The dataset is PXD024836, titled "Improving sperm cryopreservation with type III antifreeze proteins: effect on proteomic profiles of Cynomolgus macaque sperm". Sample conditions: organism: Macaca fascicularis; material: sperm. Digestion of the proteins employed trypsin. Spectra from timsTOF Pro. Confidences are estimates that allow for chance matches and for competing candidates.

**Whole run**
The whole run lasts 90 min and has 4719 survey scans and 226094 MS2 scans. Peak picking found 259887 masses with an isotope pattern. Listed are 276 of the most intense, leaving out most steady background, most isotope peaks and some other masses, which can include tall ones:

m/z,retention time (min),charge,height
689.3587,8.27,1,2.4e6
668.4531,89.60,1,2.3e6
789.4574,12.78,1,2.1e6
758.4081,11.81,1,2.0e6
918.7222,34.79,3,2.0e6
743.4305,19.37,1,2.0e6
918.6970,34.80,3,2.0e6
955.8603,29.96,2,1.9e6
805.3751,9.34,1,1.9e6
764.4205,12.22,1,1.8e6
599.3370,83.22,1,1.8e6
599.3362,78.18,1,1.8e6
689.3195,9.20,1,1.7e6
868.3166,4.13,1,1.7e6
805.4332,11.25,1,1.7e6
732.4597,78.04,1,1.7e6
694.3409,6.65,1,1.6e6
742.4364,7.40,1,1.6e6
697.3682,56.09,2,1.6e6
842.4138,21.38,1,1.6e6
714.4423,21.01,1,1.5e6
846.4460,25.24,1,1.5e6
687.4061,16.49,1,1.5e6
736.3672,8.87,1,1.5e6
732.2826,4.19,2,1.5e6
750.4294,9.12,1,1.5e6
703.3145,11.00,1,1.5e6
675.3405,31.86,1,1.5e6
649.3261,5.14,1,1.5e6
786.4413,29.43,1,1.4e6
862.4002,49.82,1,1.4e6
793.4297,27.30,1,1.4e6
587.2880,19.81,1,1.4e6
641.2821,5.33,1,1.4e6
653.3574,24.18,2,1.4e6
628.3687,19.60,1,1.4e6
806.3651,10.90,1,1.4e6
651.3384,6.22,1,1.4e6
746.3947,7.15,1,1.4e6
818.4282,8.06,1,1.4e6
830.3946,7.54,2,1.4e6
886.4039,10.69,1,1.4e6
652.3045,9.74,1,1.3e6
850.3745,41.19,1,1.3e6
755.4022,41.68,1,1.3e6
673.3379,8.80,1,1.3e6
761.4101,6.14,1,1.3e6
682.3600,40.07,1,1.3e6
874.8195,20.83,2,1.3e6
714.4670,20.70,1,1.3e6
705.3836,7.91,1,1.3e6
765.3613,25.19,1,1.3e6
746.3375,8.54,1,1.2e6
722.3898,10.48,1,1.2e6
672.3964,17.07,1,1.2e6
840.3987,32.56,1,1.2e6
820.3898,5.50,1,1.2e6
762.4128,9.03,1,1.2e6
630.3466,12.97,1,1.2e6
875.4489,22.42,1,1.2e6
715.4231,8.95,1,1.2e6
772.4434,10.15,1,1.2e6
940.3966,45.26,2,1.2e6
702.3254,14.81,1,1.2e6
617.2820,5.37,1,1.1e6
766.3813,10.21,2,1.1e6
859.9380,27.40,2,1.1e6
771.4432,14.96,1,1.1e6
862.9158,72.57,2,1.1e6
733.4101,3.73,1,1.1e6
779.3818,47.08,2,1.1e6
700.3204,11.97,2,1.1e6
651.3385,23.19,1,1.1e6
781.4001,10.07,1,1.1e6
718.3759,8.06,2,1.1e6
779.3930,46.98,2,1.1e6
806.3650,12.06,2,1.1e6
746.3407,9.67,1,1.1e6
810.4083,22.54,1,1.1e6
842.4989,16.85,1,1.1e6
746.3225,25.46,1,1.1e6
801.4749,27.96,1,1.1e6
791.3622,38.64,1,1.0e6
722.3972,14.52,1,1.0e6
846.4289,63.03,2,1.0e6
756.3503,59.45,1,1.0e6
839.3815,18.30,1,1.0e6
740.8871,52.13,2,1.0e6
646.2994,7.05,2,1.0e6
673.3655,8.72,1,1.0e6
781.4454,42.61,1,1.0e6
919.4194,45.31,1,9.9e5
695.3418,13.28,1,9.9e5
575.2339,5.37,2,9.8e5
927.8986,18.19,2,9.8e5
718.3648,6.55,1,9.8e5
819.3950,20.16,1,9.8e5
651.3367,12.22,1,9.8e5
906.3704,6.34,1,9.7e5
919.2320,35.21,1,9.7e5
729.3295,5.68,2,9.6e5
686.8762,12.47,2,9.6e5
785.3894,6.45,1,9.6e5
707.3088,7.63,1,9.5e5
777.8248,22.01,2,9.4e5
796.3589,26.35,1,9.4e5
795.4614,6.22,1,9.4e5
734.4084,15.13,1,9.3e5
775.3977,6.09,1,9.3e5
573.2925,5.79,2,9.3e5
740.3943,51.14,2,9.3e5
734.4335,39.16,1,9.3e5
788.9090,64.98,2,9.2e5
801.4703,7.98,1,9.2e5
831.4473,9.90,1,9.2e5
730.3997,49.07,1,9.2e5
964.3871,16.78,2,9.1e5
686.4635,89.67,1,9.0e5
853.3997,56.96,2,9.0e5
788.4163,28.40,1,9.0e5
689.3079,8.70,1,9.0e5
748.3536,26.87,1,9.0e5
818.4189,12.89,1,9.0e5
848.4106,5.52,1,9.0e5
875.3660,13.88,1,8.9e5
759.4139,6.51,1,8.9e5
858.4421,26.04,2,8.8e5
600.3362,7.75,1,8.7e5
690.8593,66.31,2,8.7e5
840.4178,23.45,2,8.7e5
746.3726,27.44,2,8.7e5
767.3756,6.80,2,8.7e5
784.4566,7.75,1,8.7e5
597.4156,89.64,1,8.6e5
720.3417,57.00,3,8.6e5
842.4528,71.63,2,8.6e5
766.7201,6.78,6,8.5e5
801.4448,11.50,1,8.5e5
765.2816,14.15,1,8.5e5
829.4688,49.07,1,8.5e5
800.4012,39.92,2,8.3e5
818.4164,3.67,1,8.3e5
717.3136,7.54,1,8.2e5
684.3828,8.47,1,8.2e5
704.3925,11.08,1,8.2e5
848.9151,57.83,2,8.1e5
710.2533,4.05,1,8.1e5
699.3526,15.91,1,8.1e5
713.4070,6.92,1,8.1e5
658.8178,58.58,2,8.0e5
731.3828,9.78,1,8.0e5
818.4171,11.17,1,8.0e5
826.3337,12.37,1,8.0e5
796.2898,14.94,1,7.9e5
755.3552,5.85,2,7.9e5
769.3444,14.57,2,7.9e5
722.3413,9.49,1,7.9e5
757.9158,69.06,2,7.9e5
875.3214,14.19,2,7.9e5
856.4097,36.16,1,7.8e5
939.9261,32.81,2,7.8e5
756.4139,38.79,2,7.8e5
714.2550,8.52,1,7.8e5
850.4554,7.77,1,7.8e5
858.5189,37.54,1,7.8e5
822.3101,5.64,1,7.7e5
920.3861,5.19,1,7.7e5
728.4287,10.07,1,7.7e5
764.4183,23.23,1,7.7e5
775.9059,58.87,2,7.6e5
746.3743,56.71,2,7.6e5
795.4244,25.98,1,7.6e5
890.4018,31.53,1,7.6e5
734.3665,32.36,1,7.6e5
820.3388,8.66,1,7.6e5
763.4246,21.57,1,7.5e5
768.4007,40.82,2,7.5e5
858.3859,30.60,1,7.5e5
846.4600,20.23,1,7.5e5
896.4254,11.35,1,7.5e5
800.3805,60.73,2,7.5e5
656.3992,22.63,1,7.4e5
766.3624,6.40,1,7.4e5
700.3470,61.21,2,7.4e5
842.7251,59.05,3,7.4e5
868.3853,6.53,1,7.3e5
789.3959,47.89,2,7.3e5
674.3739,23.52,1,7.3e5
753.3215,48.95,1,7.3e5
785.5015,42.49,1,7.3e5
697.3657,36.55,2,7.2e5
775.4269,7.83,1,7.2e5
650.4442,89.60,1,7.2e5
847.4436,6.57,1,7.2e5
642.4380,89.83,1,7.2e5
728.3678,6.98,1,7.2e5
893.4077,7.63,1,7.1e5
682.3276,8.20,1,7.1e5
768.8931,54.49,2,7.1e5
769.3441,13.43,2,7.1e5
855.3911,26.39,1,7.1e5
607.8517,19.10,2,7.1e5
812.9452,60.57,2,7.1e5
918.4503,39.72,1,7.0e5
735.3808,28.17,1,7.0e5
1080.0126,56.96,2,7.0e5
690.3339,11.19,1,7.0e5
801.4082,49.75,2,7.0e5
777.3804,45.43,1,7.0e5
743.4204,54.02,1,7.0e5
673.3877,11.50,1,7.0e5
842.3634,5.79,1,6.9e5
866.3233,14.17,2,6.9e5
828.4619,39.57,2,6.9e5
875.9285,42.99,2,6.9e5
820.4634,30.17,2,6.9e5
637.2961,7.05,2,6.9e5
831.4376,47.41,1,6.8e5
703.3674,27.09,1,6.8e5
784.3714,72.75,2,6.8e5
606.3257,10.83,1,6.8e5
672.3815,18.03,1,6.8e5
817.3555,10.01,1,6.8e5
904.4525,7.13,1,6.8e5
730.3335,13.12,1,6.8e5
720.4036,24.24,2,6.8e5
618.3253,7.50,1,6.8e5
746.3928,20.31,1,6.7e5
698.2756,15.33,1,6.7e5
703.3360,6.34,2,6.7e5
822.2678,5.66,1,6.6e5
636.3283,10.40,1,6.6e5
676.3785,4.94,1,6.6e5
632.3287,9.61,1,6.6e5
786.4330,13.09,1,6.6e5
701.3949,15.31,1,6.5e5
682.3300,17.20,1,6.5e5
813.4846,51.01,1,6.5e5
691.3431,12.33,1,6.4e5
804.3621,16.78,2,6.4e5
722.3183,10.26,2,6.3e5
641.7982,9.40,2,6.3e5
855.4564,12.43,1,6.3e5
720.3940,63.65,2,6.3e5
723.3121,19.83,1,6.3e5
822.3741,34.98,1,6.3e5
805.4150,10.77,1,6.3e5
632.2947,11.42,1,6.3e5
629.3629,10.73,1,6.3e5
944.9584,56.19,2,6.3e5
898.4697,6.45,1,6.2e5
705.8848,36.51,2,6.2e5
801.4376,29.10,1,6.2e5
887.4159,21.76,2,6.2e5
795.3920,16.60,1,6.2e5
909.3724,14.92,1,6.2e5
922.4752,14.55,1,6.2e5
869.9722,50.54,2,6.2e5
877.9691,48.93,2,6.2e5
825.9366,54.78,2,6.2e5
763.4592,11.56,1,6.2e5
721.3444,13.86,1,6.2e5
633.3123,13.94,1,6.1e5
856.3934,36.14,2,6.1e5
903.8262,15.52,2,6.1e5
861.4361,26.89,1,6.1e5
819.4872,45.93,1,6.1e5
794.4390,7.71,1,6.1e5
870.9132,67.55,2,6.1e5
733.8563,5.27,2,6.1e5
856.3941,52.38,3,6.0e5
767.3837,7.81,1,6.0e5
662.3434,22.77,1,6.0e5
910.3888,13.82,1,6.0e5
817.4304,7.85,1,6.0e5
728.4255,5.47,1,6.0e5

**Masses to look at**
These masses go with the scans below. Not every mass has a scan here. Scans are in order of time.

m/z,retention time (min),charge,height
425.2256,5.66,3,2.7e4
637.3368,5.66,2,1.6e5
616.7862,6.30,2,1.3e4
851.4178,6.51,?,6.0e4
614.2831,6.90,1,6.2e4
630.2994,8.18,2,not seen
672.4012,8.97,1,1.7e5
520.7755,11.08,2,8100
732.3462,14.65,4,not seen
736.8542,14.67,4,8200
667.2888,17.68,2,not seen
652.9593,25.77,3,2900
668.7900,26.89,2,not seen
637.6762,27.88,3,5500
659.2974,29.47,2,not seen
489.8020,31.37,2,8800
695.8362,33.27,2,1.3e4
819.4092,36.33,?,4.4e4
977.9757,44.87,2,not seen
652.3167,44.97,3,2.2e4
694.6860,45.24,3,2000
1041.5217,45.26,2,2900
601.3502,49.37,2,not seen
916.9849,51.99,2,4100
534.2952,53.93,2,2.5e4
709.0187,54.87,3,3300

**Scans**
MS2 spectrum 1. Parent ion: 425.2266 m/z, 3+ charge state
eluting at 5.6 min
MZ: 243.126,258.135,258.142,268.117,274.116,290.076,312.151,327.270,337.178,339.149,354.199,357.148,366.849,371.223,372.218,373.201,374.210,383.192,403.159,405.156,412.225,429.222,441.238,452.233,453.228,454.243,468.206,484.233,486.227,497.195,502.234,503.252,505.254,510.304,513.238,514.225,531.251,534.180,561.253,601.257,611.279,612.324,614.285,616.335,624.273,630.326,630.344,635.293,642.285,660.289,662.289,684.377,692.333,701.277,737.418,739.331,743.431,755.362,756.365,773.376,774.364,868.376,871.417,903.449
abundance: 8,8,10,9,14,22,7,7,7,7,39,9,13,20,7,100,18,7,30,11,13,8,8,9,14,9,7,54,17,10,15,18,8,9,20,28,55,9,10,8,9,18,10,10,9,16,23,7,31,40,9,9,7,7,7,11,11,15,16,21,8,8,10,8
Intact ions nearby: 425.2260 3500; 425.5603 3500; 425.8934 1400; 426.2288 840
Peptide: KLEC[Carbamidomethyl]LKEPEK
Estimated confidence: 0.90
Other candidates: -
Peak labels:
m/z 373.201: y3
m/z 630.344: y5
m/z 743.431: y6
m/z 372.218: y6++
m/z 903.449: y7
m/z 452.233: y7++
m/z 371.223: b3
m/z 531.251: b4
m/z 258.142: y2-H2O
m/z 484.233: y4-H2O
m/z 612.324: y5-H2O
m/z 354.199: b3-NH3
m/z 513.238: b4-H2O
m/z 514.225: b4-NH3
m/z 403.159: internal LEC[Carbamidomethyl]

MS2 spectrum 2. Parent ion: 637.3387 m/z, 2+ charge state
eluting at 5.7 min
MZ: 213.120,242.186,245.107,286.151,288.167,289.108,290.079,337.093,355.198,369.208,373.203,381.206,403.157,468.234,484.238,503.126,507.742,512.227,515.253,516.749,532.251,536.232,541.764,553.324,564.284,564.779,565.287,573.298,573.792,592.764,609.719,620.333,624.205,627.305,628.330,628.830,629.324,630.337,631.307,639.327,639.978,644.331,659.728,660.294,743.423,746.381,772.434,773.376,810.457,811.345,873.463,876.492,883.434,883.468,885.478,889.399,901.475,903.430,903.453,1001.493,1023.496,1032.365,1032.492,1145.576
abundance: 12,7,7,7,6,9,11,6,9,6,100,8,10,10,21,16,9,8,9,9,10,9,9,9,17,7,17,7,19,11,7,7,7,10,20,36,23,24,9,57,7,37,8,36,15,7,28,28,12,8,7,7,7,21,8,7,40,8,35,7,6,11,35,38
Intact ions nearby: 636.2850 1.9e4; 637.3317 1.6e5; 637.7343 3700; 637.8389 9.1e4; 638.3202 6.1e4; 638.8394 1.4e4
The same neutral mass as scan 1, in a different charge state and at about the same time. The peaks in common include scan 1's y3, y5, y6 and y7.
Peptide: KLEC[Carbamidomethyl]LKEPEK
Estimated confidence: 0.99
Other candidates: -
Peak labels:
m/z 373.203: y3
m/z 630.337: y5
m/z 743.423: y6
m/z 903.453: y7
m/z 1032.492: y8
m/z 516.749: y8++
m/z 1145.576: y9
m/z 573.298: y9++
m/z 242.186: b2
m/z 644.331: b5
m/z 772.434: b6
m/z 901.475: b7
m/z 564.284: b9++
m/z 355.198: y3-H2O
m/z 484.238: y4-H2O
m/z 507.742: y8-H2O++
m/z 564.779: y9-NH3++
m/z 627.305: b5-NH3
m/z 883.468: b7-H2O
m/z 628.330: p-H2O++
m/z 628.830: p-NH3++
m/z 290.079: internal EC[Carbamidomethyl]

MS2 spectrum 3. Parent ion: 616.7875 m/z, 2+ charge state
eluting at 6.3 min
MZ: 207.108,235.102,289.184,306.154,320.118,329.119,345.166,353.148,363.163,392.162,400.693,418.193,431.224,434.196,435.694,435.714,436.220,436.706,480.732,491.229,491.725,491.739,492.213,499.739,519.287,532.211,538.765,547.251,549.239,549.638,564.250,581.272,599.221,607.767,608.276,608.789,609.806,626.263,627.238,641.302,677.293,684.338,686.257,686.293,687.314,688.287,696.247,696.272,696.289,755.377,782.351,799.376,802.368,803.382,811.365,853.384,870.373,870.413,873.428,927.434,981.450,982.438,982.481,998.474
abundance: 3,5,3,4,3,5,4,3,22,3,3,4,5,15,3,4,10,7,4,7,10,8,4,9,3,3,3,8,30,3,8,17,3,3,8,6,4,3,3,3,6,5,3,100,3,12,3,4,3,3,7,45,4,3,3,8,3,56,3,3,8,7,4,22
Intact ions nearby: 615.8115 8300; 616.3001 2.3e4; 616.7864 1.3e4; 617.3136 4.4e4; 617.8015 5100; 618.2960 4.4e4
Peptide: AYQAIHNEMR
Estimated confidence: 0.99
Other candidates: -
Peak labels:
m/z 306.154: y2
m/z 549.239: y4
m/z 686.293: y5
m/z 799.376: y6
m/z 870.413: y7
m/z 435.714: y7++
m/z 998.474: y8
m/z 499.739: y8++
m/z 581.272: y9++
m/z 235.102: b2
m/z 363.163: b3
m/z 434.196: b4
m/z 684.338: b6
m/z 927.434: b8
m/z 532.211: y4-NH3
m/z 782.351: y6-NH3
m/z 853.384: y7-NH3
m/z 981.450: y8-NH3
m/z 491.229: y8-NH3++
m/z 207.108: a2
m/z 608.276: p-NH3++

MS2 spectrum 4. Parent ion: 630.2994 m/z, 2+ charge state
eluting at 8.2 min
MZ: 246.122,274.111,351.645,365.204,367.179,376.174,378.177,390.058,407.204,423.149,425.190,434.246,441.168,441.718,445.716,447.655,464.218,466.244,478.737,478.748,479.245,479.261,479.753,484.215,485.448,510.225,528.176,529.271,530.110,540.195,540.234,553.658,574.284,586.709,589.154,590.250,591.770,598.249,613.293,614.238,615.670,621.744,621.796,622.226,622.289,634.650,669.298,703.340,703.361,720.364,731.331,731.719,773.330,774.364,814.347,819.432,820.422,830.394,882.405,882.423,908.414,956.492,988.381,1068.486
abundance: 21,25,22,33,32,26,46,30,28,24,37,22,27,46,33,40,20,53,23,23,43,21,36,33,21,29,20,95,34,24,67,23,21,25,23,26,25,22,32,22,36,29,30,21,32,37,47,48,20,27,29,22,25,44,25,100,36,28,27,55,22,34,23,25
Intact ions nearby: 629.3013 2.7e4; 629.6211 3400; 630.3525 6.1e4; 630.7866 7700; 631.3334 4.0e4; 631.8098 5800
Peptide: SDTHVQLTC[Carbamidomethyl]AK
Estimated confidence: 0.99
Other candidates: -
Peak labels:
m/z 378.177: y3
m/z 720.364: y6
m/z 819.432: y7
m/z 956.492: y8
m/z 478.748: y8++
m/z 529.271: y9++
m/z 441.168: b4
m/z 540.234: b5
m/z 882.423: b8
m/z 441.718: b8++
m/z 703.340: y6-NH3

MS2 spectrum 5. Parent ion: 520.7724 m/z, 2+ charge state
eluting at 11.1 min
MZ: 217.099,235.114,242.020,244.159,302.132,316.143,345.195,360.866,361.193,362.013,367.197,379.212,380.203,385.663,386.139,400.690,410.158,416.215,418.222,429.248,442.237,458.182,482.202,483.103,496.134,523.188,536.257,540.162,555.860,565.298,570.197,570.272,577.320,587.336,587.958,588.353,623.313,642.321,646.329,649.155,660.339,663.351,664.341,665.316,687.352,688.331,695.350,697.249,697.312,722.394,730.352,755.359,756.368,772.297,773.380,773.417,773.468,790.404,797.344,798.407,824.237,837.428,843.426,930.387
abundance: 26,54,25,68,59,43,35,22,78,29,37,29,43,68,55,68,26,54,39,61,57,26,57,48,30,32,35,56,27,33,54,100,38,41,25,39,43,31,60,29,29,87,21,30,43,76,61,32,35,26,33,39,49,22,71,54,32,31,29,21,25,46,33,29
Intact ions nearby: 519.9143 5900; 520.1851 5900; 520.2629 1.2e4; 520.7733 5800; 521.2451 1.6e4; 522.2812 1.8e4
Peptide: HLQPFVN[Deamidated]GK
Estimated confidence: 0.75
Other candidates: -
Peak labels:
m/z 418.222: y4
m/z 565.298: y5
m/z 790.404: y7
m/z 379.212: b3
m/z 722.394: b6
m/z 837.428: b7
m/z 302.132: y3-NH3
m/z 773.380: y7-NH3
m/z 361.193: b3-H2O

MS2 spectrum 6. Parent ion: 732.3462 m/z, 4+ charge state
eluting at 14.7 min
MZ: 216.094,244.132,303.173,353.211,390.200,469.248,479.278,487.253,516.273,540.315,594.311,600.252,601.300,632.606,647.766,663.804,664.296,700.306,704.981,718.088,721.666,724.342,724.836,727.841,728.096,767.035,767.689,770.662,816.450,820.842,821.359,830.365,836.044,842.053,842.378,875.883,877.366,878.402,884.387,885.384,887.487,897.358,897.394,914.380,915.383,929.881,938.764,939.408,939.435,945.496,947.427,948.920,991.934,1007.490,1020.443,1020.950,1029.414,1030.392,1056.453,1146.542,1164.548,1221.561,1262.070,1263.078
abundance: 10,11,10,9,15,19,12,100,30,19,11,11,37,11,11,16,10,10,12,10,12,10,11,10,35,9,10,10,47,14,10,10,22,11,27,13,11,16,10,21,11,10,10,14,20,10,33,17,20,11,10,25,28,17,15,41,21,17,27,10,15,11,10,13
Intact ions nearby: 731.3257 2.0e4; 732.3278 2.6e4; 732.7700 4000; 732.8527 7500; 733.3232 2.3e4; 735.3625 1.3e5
Peptide: IYKPVSQAGSQQSSHLSVDDS[Dehydrated]ENPSQR
Estimated confidence: 0.15
Other candidates: IYKPVSQAGSQQSSHLSVDD[Dehydrated]SENPSQR - 0.15; IYKPVSQAGSQQSSHLSVDDSE[Dehydrated]NPSQR - 0.10
These differ only in where the modification sits.
Peak labels for the leading candidate:
m/z 303.173: y2
m/z 390.200: y3
m/z 487.253: y4
m/z 244.132: y4++
m/z 601.300: y5
m/z 914.380: y8
m/z 1029.414: y9
m/z 884.387: y16++
m/z 632.606: y17+++
m/z 991.934: y18++
m/z 1020.443: y19++
m/z 816.450: b7
m/z 887.487: b8
m/z 516.273: b10++
m/z 469.248: y4-H2O
m/z 897.358: y8-NH3
m/z 875.883: y16-NH3++
m/z 939.408: y17-H2O++
m/z 727.841: p-H2O++++
m/z 728.096: p-NH3++++
m/z 216.094: internal SQ

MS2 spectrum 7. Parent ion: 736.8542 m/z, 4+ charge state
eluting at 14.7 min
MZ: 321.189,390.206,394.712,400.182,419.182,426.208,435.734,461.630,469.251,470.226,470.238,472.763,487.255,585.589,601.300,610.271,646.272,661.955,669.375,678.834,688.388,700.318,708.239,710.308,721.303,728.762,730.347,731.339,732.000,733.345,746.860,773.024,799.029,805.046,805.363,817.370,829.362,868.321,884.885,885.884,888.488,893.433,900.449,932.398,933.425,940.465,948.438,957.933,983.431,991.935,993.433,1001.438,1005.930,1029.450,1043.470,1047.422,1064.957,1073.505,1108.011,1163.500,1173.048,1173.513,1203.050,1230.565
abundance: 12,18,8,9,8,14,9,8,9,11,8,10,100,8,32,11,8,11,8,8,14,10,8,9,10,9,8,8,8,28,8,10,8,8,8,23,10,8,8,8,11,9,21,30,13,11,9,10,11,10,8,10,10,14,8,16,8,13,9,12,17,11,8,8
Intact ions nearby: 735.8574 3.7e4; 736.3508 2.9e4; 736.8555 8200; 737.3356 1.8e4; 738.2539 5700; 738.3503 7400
Peptide: IYKPVSQAGSQQSSHLSVDDSENPSQR
Estimated confidence: 0.90
Other candidates: -
Peak labels:
m/z 390.206: y3
m/z 487.255: y4
m/z 601.300: y5
m/z 730.347: y6
m/z 817.370: y7
m/z 932.398: y8
m/z 1047.422: y9
m/z 829.362: y15++
m/z 1029.450: y19++
m/z 1064.957: y20++
m/z 710.308: y20+++
m/z 688.388: b6
m/z 472.763: b9++
m/z 1108.011: b21++
m/z 469.251: y4-H2O
m/z 470.238: y4-NH3
m/z 400.182: y7-H2O++
m/z 884.885: y16-NH3++
m/z 991.935: y18-H2O++
m/z 1163.500: y22-H2O++
m/z 435.734: b8-NH3++
m/z 678.834: b13-H2O++
m/z 940.465: b18-H2O++

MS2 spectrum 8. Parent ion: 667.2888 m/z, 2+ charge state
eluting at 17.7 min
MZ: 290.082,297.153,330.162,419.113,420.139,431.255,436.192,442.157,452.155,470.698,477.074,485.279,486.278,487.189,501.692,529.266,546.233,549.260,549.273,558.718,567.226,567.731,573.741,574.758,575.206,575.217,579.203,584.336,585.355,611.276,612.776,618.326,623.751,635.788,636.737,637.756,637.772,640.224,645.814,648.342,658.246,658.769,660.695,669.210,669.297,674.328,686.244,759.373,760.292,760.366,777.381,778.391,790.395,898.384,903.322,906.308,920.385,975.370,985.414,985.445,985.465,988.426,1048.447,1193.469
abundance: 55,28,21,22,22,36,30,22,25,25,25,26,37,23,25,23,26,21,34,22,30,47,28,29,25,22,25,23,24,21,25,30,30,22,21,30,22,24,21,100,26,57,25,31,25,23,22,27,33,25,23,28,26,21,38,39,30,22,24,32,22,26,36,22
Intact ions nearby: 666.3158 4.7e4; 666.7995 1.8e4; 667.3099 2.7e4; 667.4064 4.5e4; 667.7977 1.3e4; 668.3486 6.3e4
Peptide: EGVE[Dehydrated]C[Carbamidomethyl]EVINM[Oxidation]R
Estimated confidence: 0.75
Other candidates: EGVEC[Carbamidomethyl]E[Dehydrated]VINM[Oxidation]R - 0.10
These differ only in where the modification sits.
Peak labels for the leading candidate:
m/z 436.192: y3
m/z 549.273: y4
m/z 648.342: y5
m/z 777.381: y6
m/z 1048.447: y8
m/z 686.244: b6
m/z 898.384: b8
m/z 485.279: y4-CH4SO
m/z 759.373: y6-H2O
m/z 760.366: y6-NH3
m/z 920.385: y7-NH3
m/z 658.246: a6
m/z 658.769: p-NH3++

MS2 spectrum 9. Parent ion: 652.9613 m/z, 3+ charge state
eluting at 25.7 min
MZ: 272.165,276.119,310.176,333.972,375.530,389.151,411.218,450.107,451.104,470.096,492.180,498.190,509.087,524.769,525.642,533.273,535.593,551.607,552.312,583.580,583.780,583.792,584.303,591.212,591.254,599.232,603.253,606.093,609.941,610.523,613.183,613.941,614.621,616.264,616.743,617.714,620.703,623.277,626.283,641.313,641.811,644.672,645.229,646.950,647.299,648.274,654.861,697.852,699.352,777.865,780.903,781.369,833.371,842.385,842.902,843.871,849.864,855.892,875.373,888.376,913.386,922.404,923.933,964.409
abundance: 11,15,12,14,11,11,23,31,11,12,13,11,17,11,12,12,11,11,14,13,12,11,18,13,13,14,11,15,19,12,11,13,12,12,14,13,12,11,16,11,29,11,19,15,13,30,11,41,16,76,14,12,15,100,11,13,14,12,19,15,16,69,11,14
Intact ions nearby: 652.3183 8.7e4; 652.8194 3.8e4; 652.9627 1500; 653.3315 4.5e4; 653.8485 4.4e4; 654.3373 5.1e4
Peptide: LC[Carbamidomethyl]EC[Carbamidomethyl]LDTQRPC[Carbamidomethyl]ITYK
Estimated confidence: 0.99
Other candidates: -
Peak labels:
m/z 310.176: y2
m/z 411.218: y3
m/z 781.369: y6
m/z 533.273: y8++
m/z 583.792: y9++
m/z 641.313: y10++
m/z 697.852: y11++
m/z 777.865: y12++
m/z 842.385: y13++
m/z 922.404: y14++
m/z 524.769: y8-NH3++
m/z 833.371: y13-H2O++
m/z 913.386: y14-H2O++
m/z 646.950: p-H2O+++
m/z 647.299: p-NH3+++
m/z 450.107: internal C[Carbamidomethyl]EC[Carbamidomethyl]

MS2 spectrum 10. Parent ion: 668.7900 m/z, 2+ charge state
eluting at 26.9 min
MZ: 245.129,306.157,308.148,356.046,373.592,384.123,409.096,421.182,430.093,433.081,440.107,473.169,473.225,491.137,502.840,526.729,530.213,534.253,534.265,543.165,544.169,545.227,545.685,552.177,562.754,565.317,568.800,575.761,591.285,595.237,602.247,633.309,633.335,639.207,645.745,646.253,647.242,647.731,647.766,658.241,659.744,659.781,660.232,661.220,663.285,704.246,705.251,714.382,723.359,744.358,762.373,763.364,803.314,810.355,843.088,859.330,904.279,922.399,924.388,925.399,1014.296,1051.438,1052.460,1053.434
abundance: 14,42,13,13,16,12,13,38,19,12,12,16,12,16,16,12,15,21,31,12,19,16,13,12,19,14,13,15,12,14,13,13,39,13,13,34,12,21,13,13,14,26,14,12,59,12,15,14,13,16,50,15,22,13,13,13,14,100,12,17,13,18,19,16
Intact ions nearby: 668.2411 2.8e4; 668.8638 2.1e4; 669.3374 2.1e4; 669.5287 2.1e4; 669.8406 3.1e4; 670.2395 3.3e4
Peptide: EGVEC[Carbamidomethyl]EVIN[Deamidated]MR
Estimated confidence: 0.99
Other candidates: -
Peak labels:
m/z 306.157: y2
m/z 421.182: y3
m/z 534.265: y4
m/z 633.335: y5
m/z 762.373: y6
m/z 922.399: y7
m/z 1051.438: y8
m/z 575.761: y9++
m/z 704.246: b6
m/z 803.314: b7
m/z 744.358: y6-H2O
m/z 659.781: p-H2O++

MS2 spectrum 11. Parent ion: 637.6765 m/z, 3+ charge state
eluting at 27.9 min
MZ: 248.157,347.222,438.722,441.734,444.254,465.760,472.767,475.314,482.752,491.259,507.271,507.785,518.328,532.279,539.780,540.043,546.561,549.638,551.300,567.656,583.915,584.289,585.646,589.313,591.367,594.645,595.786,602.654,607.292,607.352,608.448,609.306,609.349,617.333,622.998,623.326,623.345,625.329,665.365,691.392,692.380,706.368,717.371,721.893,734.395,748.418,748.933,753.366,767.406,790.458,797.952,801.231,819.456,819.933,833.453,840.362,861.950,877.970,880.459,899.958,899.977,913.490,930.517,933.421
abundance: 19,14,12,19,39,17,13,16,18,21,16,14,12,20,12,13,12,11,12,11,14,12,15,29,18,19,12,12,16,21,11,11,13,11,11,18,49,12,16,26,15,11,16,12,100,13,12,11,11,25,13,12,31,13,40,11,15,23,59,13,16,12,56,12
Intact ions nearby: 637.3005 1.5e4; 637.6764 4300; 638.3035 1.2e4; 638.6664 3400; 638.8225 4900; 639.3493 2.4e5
Peptide: LC[Carbamidomethyl]VLHEKTPVSEK[Carbamyl]VTK
Estimated confidence: 0.85
Other candidates: -
Peak labels:
m/z 248.157: y2
m/z 347.222: y3
m/z 518.328: y4
m/z 734.395: y6
m/z 833.453: y7
m/z 930.517: y8
m/z 465.760: y8++
m/z 819.456: y14++
m/z 623.326: b5
m/z 880.459: b7
m/z 491.259: b8++
m/z 539.780: b9++
m/z 589.313: b10++
m/z 717.371: y6-NH3
m/z 913.490: y8-NH3
m/z 507.271: y9-H2O++
m/z 482.752: b8-NH3++

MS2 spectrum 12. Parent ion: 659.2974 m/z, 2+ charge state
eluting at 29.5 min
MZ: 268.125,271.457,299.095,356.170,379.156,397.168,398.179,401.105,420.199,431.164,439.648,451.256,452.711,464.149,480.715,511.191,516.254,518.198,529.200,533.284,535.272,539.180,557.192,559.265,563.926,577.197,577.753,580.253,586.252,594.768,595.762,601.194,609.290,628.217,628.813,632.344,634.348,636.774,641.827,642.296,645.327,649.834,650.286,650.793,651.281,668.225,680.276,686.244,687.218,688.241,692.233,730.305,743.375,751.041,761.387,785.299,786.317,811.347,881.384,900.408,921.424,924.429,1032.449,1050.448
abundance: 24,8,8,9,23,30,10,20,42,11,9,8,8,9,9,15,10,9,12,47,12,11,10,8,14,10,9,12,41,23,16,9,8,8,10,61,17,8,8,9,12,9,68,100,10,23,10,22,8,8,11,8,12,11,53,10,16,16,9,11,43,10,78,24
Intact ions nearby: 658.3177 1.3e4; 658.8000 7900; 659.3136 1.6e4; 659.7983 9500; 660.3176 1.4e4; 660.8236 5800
Peptide: EGVE[Dehydrated]C[Carbamidomethyl]EVINMR
Estimated confidence: 0.60
Other candidates: E[Dehydrated]GVEC[Carbamidomethyl]EVINMR - 0.25
These differ only in where the modification sits.
Peak labels for the leading candidate:
m/z 420.199: y3
m/z 533.284: y4
m/z 632.344: y5
m/z 761.387: y6
m/z 921.424: y7
m/z 1032.449: y8
m/z 594.768: y10++
m/z 397.168: b4
m/z 557.192: b5
m/z 686.244: b6
m/z 785.299: b7
m/z 516.254: y4-NH3
m/z 743.375: y6-H2O
m/z 452.711: y7-NH3++
m/z 586.252: y10-NH3++
m/z 268.125: b3-H2O
m/z 379.156: b4-H2O
m/z 539.180: b5-H2O
m/z 668.225: b6-H2O
m/z 529.200: a5
m/z 650.286: p-H2O++
m/z 650.793: p-NH3++

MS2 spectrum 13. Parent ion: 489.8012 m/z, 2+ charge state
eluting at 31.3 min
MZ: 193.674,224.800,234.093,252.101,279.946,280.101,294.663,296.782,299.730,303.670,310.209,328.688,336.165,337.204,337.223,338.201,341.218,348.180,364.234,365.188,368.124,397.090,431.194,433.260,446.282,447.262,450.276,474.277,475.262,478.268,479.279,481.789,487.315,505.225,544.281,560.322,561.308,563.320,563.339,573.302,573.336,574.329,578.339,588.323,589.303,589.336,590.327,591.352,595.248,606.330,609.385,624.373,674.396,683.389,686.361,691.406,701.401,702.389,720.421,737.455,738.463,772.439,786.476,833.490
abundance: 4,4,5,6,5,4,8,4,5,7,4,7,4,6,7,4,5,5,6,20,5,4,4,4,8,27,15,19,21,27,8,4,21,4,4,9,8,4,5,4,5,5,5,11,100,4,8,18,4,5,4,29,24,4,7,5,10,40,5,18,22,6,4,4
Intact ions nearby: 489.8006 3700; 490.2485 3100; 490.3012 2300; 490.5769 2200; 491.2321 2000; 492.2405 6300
Peptide: QLIHNLLK
Estimated confidence: 0.95
Other candidates: -
Peak labels:
m/z 487.315: y4
m/z 624.373: y5
m/z 737.455: y6
m/z 606.330: b5
m/z 303.670: b5++
m/z 720.421: y6-NH3
m/z 337.223: b3-H2O
m/z 338.201: b3-NH3
m/z 474.277: b4-H2O
m/z 475.262: b4-NH3
m/z 588.323: b5-H2O
m/z 589.303: b5-NH3
m/z 294.663: b5-H2O++
m/z 701.401: b6-H2O
m/z 702.389: b6-NH3
m/z 365.188: internal IHN
m/z 478.268: internal LIHN

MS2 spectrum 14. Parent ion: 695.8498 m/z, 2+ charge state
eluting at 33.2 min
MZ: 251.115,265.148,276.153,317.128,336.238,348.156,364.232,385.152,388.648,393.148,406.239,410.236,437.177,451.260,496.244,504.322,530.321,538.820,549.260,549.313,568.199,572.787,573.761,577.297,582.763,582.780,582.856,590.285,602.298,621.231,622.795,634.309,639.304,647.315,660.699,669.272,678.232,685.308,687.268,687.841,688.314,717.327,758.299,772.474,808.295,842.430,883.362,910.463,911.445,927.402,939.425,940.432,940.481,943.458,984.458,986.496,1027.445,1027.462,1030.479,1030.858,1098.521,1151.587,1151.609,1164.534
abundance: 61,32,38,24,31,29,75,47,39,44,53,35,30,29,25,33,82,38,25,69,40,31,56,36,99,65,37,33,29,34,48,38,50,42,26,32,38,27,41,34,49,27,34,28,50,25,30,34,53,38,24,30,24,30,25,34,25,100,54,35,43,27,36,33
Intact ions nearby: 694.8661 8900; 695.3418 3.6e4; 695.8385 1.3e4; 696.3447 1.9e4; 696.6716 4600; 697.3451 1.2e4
Peptide: ILHSVYEC[Carbamidomethyl]IEK
Estimated confidence: 0.99
Other candidates: -
Peak labels:
m/z 276.153: y2
m/z 549.260: y4
m/z 940.432: y7
m/z 1027.462: y8
m/z 582.763: y9++
m/z 639.304: y10++
m/z 364.232: b3
m/z 451.260: b4
m/z 842.430: b7
m/z 622.795: b10++
m/z 573.761: y9-H2O++
m/z 984.458: b8-H2O
m/z 336.238: a3

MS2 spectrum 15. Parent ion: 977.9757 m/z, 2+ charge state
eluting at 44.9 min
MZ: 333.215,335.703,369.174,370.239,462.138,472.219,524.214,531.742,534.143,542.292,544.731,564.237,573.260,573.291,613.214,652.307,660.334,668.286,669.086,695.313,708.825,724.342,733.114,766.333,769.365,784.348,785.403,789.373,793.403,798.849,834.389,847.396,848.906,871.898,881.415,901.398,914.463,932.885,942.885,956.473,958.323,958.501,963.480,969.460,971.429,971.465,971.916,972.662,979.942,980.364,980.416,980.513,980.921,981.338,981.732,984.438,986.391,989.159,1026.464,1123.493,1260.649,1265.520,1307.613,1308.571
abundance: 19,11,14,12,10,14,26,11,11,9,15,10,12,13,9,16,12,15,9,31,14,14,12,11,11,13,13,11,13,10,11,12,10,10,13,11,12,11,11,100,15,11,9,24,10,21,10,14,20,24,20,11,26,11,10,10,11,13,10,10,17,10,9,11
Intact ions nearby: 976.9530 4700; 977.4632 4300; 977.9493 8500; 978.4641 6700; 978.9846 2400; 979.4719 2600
Peptide: SGNQHK[Carbamyl]AEVEAIMEQLK
Estimated confidence: 0.40
Other candidates: -
Peak labels:
m/z 1260.649: y11
m/z 524.214: b5
m/z 695.313: b6
m/z 1123.493: b10
m/z 1307.613: b12
m/z 784.348: b14++
m/z 370.239: y3-H2O
m/z 969.460: p-NH3++

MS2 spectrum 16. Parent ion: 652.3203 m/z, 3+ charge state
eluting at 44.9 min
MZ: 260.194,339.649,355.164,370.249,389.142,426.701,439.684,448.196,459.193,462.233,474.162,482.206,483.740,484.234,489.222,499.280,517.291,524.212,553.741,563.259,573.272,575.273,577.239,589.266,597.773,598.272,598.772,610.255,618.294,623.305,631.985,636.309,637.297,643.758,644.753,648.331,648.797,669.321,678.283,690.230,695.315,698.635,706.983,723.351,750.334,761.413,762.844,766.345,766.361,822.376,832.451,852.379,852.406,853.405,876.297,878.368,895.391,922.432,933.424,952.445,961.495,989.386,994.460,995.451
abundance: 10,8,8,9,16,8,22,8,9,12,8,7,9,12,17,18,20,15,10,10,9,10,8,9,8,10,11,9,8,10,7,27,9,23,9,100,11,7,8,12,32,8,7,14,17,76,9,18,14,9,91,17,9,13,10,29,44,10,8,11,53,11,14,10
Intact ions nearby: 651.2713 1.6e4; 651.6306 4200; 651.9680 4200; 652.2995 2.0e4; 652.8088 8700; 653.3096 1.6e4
Peptide: SGNQHK[Carbamyl]AEVEAIMEQLK
Estimated confidence: 0.90
Other candidates: -
Peak labels:
m/z 260.194: y2
m/z 517.291: y4
m/z 648.331: y5
m/z 761.413: y6
m/z 832.451: y7
m/z 961.495: y8
m/z 623.305: y16+++
m/z 524.212: b5
m/z 695.315: b6
m/z 766.345: b7
m/z 895.391: b8
m/z 448.196: b8++
m/z 994.460: b9
m/z 597.773: b11++
m/z 499.280: y4-H2O
m/z 678.283: b6-NH3
m/z 339.649: b6-NH3++
m/z 878.368: b8-NH3
m/z 439.684: b8-NH3++
m/z 489.222: b9-NH3++
m/z 553.741: b10-NH3++
m/z 389.142: internal MEQ
m/z 598.272: b11++ M+1
m/z 598.772: b11++ M+2

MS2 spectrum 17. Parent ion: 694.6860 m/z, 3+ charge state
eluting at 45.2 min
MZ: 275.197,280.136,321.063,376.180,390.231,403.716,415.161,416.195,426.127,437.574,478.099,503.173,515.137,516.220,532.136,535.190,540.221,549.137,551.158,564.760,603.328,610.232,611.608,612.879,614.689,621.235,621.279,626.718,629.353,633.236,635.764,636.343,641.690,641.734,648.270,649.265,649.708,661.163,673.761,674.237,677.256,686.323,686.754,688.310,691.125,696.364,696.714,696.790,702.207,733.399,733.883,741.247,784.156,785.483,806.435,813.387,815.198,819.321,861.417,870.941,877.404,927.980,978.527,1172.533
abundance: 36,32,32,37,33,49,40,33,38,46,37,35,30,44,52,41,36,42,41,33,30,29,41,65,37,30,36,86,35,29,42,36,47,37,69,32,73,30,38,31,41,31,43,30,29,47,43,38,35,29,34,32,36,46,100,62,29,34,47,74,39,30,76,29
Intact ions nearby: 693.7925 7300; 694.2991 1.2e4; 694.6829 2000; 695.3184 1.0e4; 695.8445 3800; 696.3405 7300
Peptide: TEIIC[Carbamidomethyl]C[Carbamidomethyl]TLIATPVGYDKK
Estimated confidence: 0.60
Other candidates: -
Peak labels:
m/z 390.231: y3
m/z 806.435: y7
m/z 403.716: y7++
m/z 978.527: y9
m/z 733.399: y13++
m/z 813.387: y14++
m/z 861.417: y15-NH3++

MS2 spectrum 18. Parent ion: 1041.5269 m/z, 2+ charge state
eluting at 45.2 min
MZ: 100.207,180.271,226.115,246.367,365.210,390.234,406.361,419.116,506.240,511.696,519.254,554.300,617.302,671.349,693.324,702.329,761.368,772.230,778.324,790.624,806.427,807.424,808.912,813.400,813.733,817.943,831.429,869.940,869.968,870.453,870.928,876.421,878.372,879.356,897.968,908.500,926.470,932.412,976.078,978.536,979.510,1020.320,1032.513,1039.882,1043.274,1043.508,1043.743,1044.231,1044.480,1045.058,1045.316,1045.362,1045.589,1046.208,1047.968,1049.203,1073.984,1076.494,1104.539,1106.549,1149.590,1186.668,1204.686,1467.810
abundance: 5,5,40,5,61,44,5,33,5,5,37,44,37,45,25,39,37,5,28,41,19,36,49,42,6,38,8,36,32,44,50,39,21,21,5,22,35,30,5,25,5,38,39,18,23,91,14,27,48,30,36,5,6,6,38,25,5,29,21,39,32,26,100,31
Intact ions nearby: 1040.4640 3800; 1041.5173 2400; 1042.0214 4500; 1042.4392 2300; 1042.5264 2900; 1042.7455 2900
Peptide: TEIIC[Carbamidomethyl]C[Carbamidomethyl]TLIATPVGYDKK
Estimated confidence: 0.90
Other candidates: -
Peak labels:
m/z 390.234: y3
m/z 806.427: y7
m/z 978.536: y9
m/z 1204.686: y11
m/z 813.400: y14++
m/z 869.940: y15++
m/z 617.302: b5
m/z 878.372: b7
m/z 1104.539: b9
m/z 1186.668: y11-H2O
m/z 1032.513: p-H2O++

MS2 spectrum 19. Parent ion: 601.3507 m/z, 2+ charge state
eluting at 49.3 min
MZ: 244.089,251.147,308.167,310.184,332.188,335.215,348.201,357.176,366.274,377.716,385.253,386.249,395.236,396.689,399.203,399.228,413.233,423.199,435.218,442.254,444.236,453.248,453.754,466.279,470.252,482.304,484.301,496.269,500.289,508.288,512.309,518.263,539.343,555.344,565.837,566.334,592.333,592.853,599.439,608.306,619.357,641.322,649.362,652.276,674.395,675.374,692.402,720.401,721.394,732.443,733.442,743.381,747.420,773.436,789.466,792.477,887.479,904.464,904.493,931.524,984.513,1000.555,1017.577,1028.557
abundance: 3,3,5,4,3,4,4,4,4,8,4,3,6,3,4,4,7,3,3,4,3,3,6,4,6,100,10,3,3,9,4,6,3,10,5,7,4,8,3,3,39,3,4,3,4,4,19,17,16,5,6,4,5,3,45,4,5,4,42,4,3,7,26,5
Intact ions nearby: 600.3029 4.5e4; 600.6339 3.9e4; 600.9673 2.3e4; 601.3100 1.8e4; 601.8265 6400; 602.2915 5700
Peptide: LLPQNPGPLPR
Estimated confidence: 0.75
Other candidates: -
Peak labels:
m/z 385.253: y3
m/z 482.304: y4
m/z 566.334: b5
m/z 720.401: b7
m/z 619.357: y6-NH3
m/z 310.184: y6-NH3++
m/z 592.853: p-NH3++
m/z 453.248: internal LPQN

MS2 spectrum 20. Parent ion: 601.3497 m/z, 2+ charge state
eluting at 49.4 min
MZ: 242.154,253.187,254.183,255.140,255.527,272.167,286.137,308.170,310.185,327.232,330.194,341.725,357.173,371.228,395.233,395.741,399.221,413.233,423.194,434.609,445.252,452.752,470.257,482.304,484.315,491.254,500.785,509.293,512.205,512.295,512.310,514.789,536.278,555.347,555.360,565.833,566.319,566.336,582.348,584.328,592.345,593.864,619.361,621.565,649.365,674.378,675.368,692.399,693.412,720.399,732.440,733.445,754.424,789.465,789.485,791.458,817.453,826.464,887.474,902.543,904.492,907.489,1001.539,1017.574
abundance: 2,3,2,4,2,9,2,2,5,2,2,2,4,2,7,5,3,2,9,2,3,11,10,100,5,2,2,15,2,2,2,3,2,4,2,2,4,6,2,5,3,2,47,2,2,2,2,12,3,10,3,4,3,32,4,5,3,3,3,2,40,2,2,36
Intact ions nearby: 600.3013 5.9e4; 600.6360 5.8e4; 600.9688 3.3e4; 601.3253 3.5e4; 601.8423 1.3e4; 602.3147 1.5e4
Peptide: LLPQNPGPLPR
Estimated confidence: 0.75
Other candidates: -
Peak labels:
m/z 272.167: y2
m/z 482.304: y4
m/z 566.336: b5
m/z 720.399: b7
m/z 817.453: b8
m/z 255.140: y2-NH3
m/z 619.361: y6-NH3
m/z 310.185: y6-NH3++
m/z 692.399: a7
m/z 592.345: p-H2O++

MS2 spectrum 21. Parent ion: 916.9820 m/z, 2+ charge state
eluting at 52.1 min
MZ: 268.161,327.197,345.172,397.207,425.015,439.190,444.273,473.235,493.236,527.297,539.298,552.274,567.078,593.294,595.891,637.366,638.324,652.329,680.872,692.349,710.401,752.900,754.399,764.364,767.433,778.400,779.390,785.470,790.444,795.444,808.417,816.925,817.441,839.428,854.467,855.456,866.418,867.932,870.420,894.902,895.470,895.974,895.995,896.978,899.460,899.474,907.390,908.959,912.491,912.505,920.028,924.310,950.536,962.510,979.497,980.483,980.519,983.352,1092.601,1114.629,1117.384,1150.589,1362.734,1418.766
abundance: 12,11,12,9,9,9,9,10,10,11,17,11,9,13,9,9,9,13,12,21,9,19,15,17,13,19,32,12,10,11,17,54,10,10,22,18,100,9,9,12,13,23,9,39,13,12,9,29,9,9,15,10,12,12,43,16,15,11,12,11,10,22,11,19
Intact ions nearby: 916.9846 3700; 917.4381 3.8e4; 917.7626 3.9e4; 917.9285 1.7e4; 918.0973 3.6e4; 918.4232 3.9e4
Peptide: SIQSGPLK[Carbamyl]ISSVSEVMK
Estimated confidence: 0.40
Other candidates: -
Peak labels:
m/z 593.294: y5
m/z 692.349: y6
m/z 779.390: y7
m/z 866.418: y8
m/z 979.497: y9
m/z 1150.589: y10
m/z 680.872: y12++
m/z 752.900: y14++
m/z 816.925: y15++
m/z 473.235: b5
m/z 854.467: b8
m/z 778.400: b15++
m/z 808.417: y15-NH3++
m/z 552.274: b6-H2O
m/z 950.536: b9-NH3
m/z 268.161: internal GPL

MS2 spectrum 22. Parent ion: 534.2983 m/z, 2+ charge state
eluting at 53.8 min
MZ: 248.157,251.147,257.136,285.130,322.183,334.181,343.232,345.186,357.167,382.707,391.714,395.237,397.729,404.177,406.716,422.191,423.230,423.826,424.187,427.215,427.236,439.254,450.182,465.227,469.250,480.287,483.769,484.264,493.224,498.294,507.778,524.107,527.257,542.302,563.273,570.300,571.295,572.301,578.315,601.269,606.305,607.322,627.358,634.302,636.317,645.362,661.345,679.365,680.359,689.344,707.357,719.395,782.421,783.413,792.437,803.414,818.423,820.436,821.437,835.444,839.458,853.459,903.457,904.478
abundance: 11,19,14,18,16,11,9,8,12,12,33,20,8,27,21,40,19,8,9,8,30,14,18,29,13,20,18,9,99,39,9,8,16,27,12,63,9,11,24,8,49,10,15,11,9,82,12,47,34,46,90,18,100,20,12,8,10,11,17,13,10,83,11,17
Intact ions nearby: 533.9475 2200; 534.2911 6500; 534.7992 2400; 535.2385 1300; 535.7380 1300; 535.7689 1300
Peptide: TLAHFHLTK
Estimated confidence: 0.99
Other candidates: -
Peak labels:
m/z 248.157: y2
m/z 498.294: y4
m/z 645.362: y5
m/z 782.421: y6
m/z 391.714: y6++
m/z 853.459: y7
m/z 427.236: y7++
m/z 483.769: y8++
m/z 423.230: b4
m/z 570.300: b5
m/z 707.357: b6
m/z 820.436: b7
m/z 343.232: y3-H2O
m/z 480.287: y4-H2O
m/z 627.358: y5-H2O
m/z 382.707: y6-H2O++
m/z 835.444: y7-H2O
m/z 689.344: b6-H2O
m/z 395.237: a4
m/z 542.302: a5
m/z 792.437: a7
m/z 251.147: internal HL
m/z 257.136: internal HF-CO
m/z 285.130: internal HF
m/z 322.183: internal LAH
m/z 422.191: internal HFH
m/z 469.250: internal LAHF
m/z 493.224: internal AHFH

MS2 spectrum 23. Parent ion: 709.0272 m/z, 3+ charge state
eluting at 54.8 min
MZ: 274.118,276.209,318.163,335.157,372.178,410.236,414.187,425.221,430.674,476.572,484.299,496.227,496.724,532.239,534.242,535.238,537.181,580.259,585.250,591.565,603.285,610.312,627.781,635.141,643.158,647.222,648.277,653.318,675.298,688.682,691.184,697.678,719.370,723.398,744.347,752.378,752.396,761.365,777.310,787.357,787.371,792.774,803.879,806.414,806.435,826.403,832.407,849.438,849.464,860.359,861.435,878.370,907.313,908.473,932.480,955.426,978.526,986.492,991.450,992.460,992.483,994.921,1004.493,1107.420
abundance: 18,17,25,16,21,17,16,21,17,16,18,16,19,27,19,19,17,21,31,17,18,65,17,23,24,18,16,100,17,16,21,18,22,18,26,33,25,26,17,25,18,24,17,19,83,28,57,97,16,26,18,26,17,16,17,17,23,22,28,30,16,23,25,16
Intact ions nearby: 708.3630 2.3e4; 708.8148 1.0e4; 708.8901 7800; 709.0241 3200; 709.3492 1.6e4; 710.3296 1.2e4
Peptide: TEIIC[Carbamidomethyl]C[Carbamidomethyl]TLIATPVGYDKK[Carbamyl]
Estimated confidence: 0.20
Other candidates: TEIIC[Carbamidomethyl]C[Carbamidomethyl]TLIATPVGYDK[Carbamyl]K - 0.15
These differ only in where the modification sits.
Peak labels for the leading candidate:
m/z 653.318: y5
m/z 752.396: y6
m/z 849.438: y7
m/z 425.221: y7++
m/z 777.310: b6
m/z 878.370: b7
m/z 991.450: b8
m/z 318.163: y5-H2O++
m/z 832.407: y7-NH3
m/z 932.480: y8-H2O
m/z 1004.493: y9-NH3
m/z 860.359: b7-H2O
m/z 532.239: internal PVGYD
m/z 992.460: b8 M+1

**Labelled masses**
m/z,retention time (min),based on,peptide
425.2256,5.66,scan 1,KLEC[Carbamidomethyl]LKEPEK
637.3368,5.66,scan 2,KLEC[Carbamidomethyl]LKEPEK
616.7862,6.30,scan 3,AYQAIHNEMR
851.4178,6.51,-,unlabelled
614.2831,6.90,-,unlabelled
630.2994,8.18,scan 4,SDTHVQLTC[Carbamidomethyl]AK
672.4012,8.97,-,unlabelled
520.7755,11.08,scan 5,HLQPFVN[Deamidated]GK (uncertain)
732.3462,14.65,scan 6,IYKPVSQAGSQQSSHLSVDDS[Dehydrated]ENPSQR (only a guess)
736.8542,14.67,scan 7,IYKPVSQAGSQQSSHLSVDDSENPSQR
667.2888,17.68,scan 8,EGVE[Dehydrated]C[Carbamidomethyl]EVINM[Oxidation]R (site uncertain)
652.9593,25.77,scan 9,LC[Carbamidomethyl]EC[Carbamidomethyl]LDTQRPC[Carbamidomethyl]ITYK
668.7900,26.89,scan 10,EGVEC[Carbamidomethyl]EVIN[Deamidated]MR
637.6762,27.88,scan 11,LC[Carbamidomethyl]VLHEKTPVSEK[Carbamyl]VTK
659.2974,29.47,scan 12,EGVE[Dehydrated]C[Carbamidomethyl]EVINMR (site uncertain)
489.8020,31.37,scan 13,QLIHNLLK
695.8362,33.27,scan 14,ILHSVYEC[Carbamidomethyl]IEK
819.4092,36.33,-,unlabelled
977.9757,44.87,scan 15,SGNQHK[Carbamyl]AEVEAIMEQLK (only a guess)
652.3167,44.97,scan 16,SGNQHK[Carbamyl]AEVEAIMEQLK
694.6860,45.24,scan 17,TEIIC[Carbamidomethyl]C[Carbamidomethyl]TLIATPVGYDKK (uncertain)
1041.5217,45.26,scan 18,TEIIC[Carbamidomethyl]C[Carbamidomethyl]TLIATPVGYDKK
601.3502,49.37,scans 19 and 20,LLPQNPGPLPR (uncertain)
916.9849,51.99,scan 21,SIQSGPLK[Carbamyl]ISSVSEVMK (only a guess)
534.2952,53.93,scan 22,TLAHFHLTK
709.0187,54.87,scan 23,TEIIC[Carbamidomethyl]C[Carbamidomethyl]TLIATPVGYDKK[Carbamyl] (only a guess)